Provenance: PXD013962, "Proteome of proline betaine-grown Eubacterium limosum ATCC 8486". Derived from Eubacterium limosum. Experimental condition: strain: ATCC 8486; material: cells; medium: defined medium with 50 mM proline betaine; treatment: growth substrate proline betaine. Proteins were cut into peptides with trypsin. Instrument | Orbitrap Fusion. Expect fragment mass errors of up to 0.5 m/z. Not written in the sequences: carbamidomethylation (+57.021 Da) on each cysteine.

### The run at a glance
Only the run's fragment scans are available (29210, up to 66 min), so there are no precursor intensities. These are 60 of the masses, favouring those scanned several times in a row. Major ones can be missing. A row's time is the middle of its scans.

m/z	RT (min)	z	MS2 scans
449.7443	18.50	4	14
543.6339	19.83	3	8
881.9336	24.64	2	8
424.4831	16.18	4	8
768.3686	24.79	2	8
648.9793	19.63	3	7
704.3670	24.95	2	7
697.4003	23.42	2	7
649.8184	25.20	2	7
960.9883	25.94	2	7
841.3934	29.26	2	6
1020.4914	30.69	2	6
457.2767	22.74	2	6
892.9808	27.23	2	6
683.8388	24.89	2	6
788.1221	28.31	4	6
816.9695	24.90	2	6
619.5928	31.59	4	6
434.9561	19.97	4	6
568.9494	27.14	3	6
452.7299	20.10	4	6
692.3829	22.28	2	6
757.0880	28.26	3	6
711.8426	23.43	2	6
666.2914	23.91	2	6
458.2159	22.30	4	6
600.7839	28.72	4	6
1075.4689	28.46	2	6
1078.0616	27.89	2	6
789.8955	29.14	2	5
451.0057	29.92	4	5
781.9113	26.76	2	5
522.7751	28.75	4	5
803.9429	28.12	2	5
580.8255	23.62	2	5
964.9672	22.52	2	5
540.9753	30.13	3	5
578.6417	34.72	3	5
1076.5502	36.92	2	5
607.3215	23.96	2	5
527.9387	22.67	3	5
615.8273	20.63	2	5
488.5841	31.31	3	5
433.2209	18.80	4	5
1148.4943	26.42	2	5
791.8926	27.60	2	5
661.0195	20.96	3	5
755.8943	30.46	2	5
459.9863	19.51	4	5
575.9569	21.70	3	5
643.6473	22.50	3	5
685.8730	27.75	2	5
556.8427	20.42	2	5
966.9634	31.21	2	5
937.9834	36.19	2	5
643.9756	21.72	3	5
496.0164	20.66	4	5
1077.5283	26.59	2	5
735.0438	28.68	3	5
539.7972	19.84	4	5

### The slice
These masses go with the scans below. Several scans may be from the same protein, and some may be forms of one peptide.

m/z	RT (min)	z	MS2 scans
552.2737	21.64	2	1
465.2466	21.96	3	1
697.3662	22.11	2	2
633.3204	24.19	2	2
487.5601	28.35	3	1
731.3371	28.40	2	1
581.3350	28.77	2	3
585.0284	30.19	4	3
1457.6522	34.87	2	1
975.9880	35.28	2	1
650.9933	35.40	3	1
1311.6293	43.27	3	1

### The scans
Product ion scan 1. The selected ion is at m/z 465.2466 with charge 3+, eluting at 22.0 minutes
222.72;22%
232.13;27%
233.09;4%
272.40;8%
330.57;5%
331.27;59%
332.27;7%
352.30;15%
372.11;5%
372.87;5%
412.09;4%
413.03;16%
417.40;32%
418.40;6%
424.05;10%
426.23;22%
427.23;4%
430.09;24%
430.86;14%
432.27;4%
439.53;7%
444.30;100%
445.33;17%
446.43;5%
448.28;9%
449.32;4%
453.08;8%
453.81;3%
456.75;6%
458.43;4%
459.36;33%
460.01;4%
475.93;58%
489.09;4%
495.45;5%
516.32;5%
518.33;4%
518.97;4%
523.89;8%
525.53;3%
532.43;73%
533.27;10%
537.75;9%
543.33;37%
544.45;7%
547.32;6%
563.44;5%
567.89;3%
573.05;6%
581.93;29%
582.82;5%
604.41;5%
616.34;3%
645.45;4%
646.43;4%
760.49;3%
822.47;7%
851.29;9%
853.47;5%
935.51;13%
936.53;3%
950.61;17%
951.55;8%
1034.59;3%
Matched peaks: 232.13 = y2 +GR | 331.27 = y3 +V | 444.30 = y4 +I | 222.72 = y4++ | 543.33 = y5 +V | 272.40 = y5++ | 352.30 = y6++ +C | 424.05 = y8++ +GS | 547.32 = b5 | 604.41 = b6 +G | 851.29 = b8 +SC | 426.23 = b8++ | 475.93 = b9++ +V | 532.43 = b10++ +I | 581.93 = b11++ +V | 417.40 = b8-H2O++ | 459.36 = p-H2O+++ | 445.33 = y4 13C | 544.45 = y5 13C
Matches:
- KFAAEGSCVIVGR, probability 99%

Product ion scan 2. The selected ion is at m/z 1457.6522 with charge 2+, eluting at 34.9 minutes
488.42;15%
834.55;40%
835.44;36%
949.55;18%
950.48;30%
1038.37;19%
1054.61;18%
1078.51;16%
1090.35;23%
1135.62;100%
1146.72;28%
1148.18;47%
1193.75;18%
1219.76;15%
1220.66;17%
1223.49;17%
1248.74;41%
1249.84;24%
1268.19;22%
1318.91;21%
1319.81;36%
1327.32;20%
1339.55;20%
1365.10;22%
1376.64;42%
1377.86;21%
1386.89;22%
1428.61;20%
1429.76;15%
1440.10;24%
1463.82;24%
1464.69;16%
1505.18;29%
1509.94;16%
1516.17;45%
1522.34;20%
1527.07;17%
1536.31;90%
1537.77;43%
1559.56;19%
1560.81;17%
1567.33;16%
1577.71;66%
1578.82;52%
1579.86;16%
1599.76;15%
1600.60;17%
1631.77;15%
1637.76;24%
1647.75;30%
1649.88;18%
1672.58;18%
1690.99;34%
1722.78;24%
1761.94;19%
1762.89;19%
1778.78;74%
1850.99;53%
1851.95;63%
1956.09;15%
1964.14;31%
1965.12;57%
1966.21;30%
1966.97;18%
Matched peaks: 488.42 = y4 | 834.55 = y7 +SCV | 949.55 = y8 +D | 1078.51 = y9 +E | 1135.62 = y10 +G | 1248.74 = y11 +L | 1319.81 = y12 +A | 1376.64 = y13 +G | 1463.82 = y14 +S | 1690.99 = y16 +LN | 1850.99 = y17 +C | 1964.14 = y18 +L | 950.48 = b8 | 1223.49 = b10 +LC | 1537.77 = b13 +LNS | 1778.78 = b16 +GAL | 1647.75 = b15-H2O | 1761.94 = b16-NH3 | 1637.76 = a15 | 1577.71 = y15 or b14-NH3 | 1249.84 = y11 13C | 1464.69 = y14 13C | 1762.89 = b16-NH3 13C | 1851.95 = y17 13C
Matches:
- WGQADNYDLCLNSGALGEDSCVDIIK picked at isotope +1, probability 99%

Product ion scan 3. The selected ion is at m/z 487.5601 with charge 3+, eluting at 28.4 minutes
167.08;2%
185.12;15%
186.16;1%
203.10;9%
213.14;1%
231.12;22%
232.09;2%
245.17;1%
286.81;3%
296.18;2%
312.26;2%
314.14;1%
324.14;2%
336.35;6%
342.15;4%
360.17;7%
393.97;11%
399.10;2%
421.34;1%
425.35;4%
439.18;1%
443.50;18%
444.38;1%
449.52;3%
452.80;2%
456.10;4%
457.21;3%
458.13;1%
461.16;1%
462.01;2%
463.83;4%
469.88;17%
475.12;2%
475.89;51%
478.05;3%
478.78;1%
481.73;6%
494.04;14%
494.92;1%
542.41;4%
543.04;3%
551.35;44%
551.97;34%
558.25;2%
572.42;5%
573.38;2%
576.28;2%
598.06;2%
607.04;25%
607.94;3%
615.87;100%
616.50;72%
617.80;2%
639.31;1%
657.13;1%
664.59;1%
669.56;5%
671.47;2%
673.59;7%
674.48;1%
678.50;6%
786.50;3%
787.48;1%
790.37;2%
Matched peaks: 425.35 = y3 +IHR | 572.42 = y4 +F | 286.81 = y4++ | 336.35 = y5++ +V | 786.50 = y6 +D | 393.97 = y6++ | 443.50 = y7++ +V | 494.04 = y8++ +T | 551.35 = y9++ +D | 615.87 = y10++ +E | 673.59 = y11++ +D | 231.12 = b2 +DD | 360.17 = b3 +E | 475.12 = b4 +D | 576.28 = b5 +T | 607.04 = y10-H2O++ | 342.15 = b3-H2O | 203.10 = a2 | 481.73 = p-H2O+++ | 573.38 = y4 13C | 787.48 = y6 13C
Matches:
- DDEDTVDVFIHR, probability 99%

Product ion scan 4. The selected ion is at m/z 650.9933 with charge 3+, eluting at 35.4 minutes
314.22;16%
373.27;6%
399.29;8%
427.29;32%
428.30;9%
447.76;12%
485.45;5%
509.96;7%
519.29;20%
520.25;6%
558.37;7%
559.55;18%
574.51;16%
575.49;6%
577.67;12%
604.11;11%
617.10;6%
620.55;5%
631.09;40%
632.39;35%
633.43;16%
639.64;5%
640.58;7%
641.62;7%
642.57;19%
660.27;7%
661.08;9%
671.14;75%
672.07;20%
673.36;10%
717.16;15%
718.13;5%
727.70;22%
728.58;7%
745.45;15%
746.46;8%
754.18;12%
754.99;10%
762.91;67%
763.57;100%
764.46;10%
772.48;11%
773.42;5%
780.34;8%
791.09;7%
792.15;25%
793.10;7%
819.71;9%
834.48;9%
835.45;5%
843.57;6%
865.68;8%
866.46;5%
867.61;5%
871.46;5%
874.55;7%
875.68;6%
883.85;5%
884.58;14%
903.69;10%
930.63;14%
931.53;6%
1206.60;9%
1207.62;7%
Matched peaks: 519.29 = y5 | 632.39 = y6 +I | 745.45 = y7 +L | 373.27 = y7++ | 874.55 = y8 +E | 559.55 = y10++ +DQ | 762.91 = y13++ +PFY | 819.71 = y14++ +I | 314.22 = b3 +ALE | 427.29 = b4 +I | 834.48 = b7 +PFY | 1206.60 = b10 +DQE | 604.11 = b10++ | 717.16 = b12++ +LI | 399.29 = a4 | 428.30 = b4 13C | 520.25 = y5 13C | 633.43 = y6 13C | 746.46 = y7 13C | 835.45 = b7 13C | 1207.62 = b10 13C
Matches:
- ALEIPFYDQELIDEGAK, probability 99%

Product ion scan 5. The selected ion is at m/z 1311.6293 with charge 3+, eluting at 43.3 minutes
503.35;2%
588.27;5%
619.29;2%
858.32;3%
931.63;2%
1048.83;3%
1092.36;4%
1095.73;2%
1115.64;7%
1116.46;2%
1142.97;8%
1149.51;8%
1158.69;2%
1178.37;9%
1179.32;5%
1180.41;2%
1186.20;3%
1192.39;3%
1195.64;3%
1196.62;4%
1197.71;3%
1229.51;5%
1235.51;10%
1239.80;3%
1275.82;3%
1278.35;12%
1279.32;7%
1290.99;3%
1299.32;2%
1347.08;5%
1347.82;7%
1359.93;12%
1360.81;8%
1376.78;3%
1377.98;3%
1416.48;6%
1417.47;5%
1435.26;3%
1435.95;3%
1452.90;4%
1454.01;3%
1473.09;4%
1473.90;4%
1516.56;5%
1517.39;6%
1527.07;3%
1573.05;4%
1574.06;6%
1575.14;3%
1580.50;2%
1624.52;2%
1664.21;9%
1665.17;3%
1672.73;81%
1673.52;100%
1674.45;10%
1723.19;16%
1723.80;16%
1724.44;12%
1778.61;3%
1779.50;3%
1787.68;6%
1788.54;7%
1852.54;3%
Matched peaks: 619.29 = y5 | 1158.69 = y10 | 931.63 = y17++ | 1178.37 = y22++ | 1278.35 = y24++ +SI | 1359.93 = y25++ +Y | 1416.48 = y26++ +L | 1672.73 = y31++ | 1723.19 = y32++ +T | 588.27 = b5 | 1376.78 = b12 | 1435.95 = b27++ | 1195.64 = b11-H2O | 1196.62 = b11-NH3 | 1142.97 = y21++ or y32-H2O+++ | 1197.71 = b11-NH3 13C
Matches:
- DLEETPTNSLLYSIATSSFFGAGHFSPTVELPMTDR picked at isotope +2, probability 60%
- DLEETPTN(+0.98)SLLYSIATSSFFGAGHFSPTVELPMTDR picked at isotope +1, probability 40%
Either deamidation, or the instrument picked a heavier isotope.

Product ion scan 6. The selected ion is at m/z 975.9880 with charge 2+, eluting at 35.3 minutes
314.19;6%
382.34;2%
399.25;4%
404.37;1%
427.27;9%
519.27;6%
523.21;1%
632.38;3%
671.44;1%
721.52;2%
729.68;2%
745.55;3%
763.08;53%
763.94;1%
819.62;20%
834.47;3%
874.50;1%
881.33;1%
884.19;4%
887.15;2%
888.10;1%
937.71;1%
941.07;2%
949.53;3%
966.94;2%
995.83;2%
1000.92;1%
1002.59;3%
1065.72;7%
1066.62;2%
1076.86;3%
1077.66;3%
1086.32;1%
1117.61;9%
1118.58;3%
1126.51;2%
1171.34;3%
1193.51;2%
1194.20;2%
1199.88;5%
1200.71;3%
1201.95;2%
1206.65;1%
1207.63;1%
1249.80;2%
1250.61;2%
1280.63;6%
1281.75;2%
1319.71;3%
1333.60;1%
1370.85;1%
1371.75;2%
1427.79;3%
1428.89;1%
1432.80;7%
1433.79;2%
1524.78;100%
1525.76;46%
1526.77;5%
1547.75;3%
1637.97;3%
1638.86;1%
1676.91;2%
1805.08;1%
Same neutral mass as scan 4, at another charge and at about the same time. The peaks in common include that scan's b4, b7, b10, y5, y6, y7, y13++ and y14++.
Matched peaks: 519.27 = y5 | 632.38 = y6 +I | 745.55 = y7 +L | 1002.59 = y9 +QE | 1117.61 = y10 +D | 1280.63 = y11 +Y | 1427.79 = y12 +F | 1524.78 = y13 +P | 763.08 = y13++ | 1637.97 = y14 +I | 819.62 = y14++ | 884.19 = y15++ +E | 314.19 = b3 +ALE | 427.27 = b4 +I | 671.44 = b6 +PF | 834.47 = b7 +Y | 949.53 = b8 +D | 1077.66 = b9 +Q | 1206.65 = b10 +E | 1319.71 = b11 +L | 1432.80 = b12 +I | 1547.75 = b13 +D | 1676.91 = b14 +E | 399.25 = a4 | 1118.58 = y10 13C | 1207.63 = b10 13C | 1281.75 = y11 13C | 1428.89 = y12 13C | 1433.79 = b12 13C | 1525.76 = y13 13C | 1638.86 = y14 13C
Matches:
- ALEIPFYDQELIDEGAK, probability 99%

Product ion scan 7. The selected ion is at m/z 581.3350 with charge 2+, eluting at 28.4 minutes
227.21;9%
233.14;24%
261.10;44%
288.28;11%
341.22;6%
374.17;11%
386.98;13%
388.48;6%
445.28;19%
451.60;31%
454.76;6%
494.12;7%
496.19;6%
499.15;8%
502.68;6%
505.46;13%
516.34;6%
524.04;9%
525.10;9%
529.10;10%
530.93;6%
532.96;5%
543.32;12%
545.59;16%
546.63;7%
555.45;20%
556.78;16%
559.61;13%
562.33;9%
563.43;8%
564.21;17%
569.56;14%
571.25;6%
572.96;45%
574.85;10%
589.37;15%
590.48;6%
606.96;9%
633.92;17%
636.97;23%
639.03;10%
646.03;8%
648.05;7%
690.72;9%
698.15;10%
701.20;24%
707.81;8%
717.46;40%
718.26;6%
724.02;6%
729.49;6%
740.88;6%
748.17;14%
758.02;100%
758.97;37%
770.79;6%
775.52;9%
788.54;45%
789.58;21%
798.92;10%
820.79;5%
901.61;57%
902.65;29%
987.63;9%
Matched peaks: 288.28 = y2 +IR | 589.37 = y5 +SDV | 717.46 = y6 +Q | 788.54 = y7 +A | 901.61 = y8 +L | 451.60 = y8++ | 261.10 = b2 +LF | 374.17 = b3 +L | 445.28 = b4 +A | 775.52 = b7 +QSD | 987.63 = b9 +VI | 571.25 = y5-H2O | 555.45 = b5-H2O | 233.14 = a2 | 590.48 = y5 13C | 718.26 = y6 13C | 789.58 = y7 13C | 902.65 = y8 13C
Matches:
- LFLAQSDVIR, probability 99%

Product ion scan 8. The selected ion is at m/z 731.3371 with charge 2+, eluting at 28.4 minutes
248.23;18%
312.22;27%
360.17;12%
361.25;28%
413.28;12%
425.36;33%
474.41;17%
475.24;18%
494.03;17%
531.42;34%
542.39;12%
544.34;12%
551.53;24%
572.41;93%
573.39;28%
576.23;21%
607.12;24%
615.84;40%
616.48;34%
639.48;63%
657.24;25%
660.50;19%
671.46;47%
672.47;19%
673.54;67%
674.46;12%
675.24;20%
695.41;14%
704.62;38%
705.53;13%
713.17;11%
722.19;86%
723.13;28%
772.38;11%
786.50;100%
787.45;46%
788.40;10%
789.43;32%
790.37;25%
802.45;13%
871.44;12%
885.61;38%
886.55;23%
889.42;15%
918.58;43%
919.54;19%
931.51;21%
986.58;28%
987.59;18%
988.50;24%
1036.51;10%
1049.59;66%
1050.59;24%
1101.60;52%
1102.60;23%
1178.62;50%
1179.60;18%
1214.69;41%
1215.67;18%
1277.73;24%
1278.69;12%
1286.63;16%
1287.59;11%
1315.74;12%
Matched peaks: 312.22 = y2 +HR | 425.36 = y3 +I | 572.41 = y4 +F | 671.46 = y5 +V | 786.50 = y6 +D | 885.61 = y7 +V | 986.58 = y8 +T | 494.03 = y8++ | 1101.60 = y9 +D | 551.53 = y9++ | 615.84 = y10++ +E | 673.54 = y11++ +D | 360.17 = b3 +DDE | 475.24 = b4 +D | 576.23 = b5 +T | 675.24 = b6 +V | 889.42 = b8 +DV | 1036.51 = b9 +F | 1286.63 = b11 +IH | 657.24 = b6-H2O | 772.38 = b7-H2O | 871.44 = b8-H2O | 722.19 = p-H2O++ | 573.39 = y4 13C | 672.47 = y5 13C | 787.45 = y6 13C | 886.55 = y7 13C | 987.59 = y8 13C | 1102.60 = y9 13C | 1287.59 = b11 13C
Matches:
- DDEDTVDVFIHR picked at isotope +1, probability 99%

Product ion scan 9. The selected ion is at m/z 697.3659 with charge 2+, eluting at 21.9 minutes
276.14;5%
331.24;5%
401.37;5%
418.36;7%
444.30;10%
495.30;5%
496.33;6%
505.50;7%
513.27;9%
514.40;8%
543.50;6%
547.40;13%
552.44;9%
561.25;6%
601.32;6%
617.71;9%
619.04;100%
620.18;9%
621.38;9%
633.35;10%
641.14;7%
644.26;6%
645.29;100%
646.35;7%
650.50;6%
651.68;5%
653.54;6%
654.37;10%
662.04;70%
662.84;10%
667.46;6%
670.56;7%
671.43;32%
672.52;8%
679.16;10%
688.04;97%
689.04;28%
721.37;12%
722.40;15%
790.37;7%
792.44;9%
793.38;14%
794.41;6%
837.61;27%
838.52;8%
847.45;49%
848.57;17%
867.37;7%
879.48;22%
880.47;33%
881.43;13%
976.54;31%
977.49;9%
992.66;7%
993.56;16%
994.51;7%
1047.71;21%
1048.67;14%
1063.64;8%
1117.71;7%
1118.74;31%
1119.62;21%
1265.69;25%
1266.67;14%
Same neutral mass as scan 1, in a different charge state and at about the same time. Recurring here: that scan's b5, y3, y4 and y5.
Matched peaks: 331.24 = y3 +VGR | 444.30 = y4 +I | 543.50 = y5 +V | 790.37 = y7 +SC | 847.45 = y8 +G | 976.54 = y9 +E | 1047.71 = y10 +A | 1118.74 = y11 +A | 1265.69 = y12 +F | 633.35 = y12++ | 276.14 = b2 +KF | 418.36 = b4 +AA | 547.40 = b5 +E | 1063.64 = b10 | 401.37 = b4-NH3 | 688.04 = p-H2O++ | 848.57 = y8 13C | 977.49 = y9 13C | 1048.67 = y10 13C | 1119.62 = y11 13C | 1266.67 = y12 13C
Matches:
- KFAAEGSCVIVGR, probability 99%

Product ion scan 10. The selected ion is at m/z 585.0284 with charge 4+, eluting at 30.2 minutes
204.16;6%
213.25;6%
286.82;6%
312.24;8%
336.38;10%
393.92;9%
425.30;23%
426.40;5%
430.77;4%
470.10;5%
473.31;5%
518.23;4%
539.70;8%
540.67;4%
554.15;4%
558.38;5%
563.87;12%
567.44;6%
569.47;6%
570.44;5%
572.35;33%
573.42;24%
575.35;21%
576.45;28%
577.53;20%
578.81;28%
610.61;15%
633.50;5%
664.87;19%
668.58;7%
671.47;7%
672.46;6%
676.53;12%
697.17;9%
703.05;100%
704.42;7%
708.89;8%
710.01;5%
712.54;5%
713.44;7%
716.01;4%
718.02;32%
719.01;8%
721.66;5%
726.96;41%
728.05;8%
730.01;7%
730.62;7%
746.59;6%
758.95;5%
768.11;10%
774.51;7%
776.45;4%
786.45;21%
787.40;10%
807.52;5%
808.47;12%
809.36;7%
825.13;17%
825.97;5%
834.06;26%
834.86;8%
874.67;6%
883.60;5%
Compared with scan 3, the neutral mass is about 876.43 Da heavier. The peaks in common include scan 3's y3, y4, y5++, y6 and y6++.
Matched peaks: 312.24 = y2 +HR | 425.30 = y3 +I | 572.35 = y4 +F | 671.47 = y5 +V | 336.38 = y5++ | 786.45 = y6 +D | 393.92 = y6++ | 539.70 = y13+++ | 703.05 = y17+++ | 676.53 = b11++ | 726.96 = b12++ +T | 776.45 = b13++ +V | 834.06 = b14++ +D | 883.60 = b15++ +V | 718.02 = b12-H2O++ | 825.13 = b14-H2O++ | 610.61 = y15+++ or b10-NH3++ | 426.40 = y3 13C | 787.40 = y6 13C
Matches:
- CANYVLRDDEDTVDVFIHR, probability 99%

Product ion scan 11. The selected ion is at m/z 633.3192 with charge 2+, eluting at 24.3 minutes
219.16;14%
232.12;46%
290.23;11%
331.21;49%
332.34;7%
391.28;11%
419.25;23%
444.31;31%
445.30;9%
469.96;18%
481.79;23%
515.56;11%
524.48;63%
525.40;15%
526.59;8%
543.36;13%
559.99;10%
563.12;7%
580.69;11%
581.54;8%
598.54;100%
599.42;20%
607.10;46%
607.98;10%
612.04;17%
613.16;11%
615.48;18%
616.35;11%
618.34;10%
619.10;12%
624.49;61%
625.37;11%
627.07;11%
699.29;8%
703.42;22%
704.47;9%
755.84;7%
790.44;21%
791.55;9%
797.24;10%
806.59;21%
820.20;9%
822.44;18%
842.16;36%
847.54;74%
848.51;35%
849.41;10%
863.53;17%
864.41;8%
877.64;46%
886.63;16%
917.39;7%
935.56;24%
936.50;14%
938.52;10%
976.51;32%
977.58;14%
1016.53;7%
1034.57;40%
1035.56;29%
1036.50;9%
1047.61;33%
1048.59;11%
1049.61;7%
Compared with scan 9, this peptide measures about 128.09 Da lighter. Recurring here: scan 9's y3, y4, y5, y7, y8, y9 and y10. Shifted by that mass: scan 9's b4 to 290.23 (b3 here), b5 to 419.25 (b4 here), b10 to 935.56 (b9 here).
Matched peaks: 232.12 = y2 +GR | 331.21 = y3 +V | 444.31 = y4 +I | 543.36 = y5 +V | 703.42 = y6 +C | 790.44 = y7 +S | 847.54 = y8 +G | 976.51 = y9 +E | 1047.61 = y10 +A | 524.48 = y10++ | 559.99 = y11++ +A | 219.16 = b2 +FA | 290.23 = b3 +A | 419.25 = b4 +E | 822.44 = b8 | 935.56 = b9 +I | 1034.57 = b10 +V | 917.39 = b9-H2O | 1016.53 = b10-H2O | 391.28 = a4 | 624.49 = p-H2O++ | 445.30 = y4 13C | 704.47 = y6 13C | 791.55 = y7 13C | 848.51 = y8 13C | 936.50 = b9 13C | 977.58 = y9 13C | 1035.56 = b10 13C | 1048.59 = y10 13C
Matches:
- FAAEGSCVIVGR, probability 99%

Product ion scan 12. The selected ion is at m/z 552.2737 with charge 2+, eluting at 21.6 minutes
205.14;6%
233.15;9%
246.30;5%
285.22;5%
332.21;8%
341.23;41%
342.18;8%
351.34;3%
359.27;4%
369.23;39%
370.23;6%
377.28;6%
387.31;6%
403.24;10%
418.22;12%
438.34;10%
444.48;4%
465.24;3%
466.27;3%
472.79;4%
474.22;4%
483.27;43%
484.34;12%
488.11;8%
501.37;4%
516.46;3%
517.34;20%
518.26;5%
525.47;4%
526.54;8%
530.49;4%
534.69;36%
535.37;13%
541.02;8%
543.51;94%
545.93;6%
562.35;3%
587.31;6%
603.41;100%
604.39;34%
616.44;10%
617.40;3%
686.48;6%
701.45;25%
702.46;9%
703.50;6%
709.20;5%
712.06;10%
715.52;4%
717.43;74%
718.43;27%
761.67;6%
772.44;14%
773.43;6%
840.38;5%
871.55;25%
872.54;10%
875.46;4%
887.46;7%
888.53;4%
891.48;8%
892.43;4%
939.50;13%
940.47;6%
Matched peaks: 377.28 = y3 +MVK | 603.41 = y5 +PE | 717.43 = y6 +N | 887.46 = y8 +GI | 387.31 = b4 | 501.37 = b5 +N | 369.23 = b4-H2O | 483.27 = b5-H2O | 709.20 = b7-H2O | 840.38 = b8-H2O | 939.50 = b9-H2O | 543.51 = p-H2O++ | 370.23 = b4-H2O 13C | 484.34 = b5-H2O 13C | 604.39 = y5 13C | 718.43 = y6 13C | 888.53 = y8 13C
Matches:
- ESGINPEMVK, probability 90%

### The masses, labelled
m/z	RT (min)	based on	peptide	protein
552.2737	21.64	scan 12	ESGINPEMVK	Cytidylate kinase (A0AAC9W5E0)
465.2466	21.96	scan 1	KFAAEGSCVIVGR	Cytidylate kinase (A0AAC9W5E0)
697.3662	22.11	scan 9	KFAAEGSCVIVGR	Cytidylate kinase (A0AAC9W5E0)
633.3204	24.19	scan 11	FAAEGSCVIVGR	Cytidylate kinase (A0AAC9W5E0)
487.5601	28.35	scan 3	DDEDTVDVFIHR	Cytidylate kinase (A0AAC9W5E0)
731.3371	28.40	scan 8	DDEDTVDVFIHR picked at isotope +1	Cytidylate kinase (A0AAC9W5E0)
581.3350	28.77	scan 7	LFLAQSDVIR	Cytidylate kinase (A0AAC9W5E0)
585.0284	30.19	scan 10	CANYVLRDDEDTVDVFIHR	Cytidylate kinase (A0AAC9W5E0)
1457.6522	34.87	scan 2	WGQADNYDLCLNSGALGEDSCVDIIK picked at isotope +1	Cytidylate kinase (A0AAC9W5E0)
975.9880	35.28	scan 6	ALEIPFYDQELIDEGAK	Cytidylate kinase (A0AAC9W5E0)
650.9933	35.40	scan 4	ALEIPFYDQELIDEGAK	Cytidylate kinase (A0AAC9W5E0)
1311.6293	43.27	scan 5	DLEETPTNSLLYSIATSSFFGAGHFSPTVELPMTDR picked at isotope +2 (uncertain)	Cytidylate kinase (A0AAC9W5E0)

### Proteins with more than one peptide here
- Scans 1, 2, 3, 4, 5, 6, 7, 8, 9, 10, 11 and 12: 9 peptides of Cytidylate kinase (B2M23_20155, A0AAC9W5E0). These scans cover residues 27-131 and 174-199 of its 213 residues.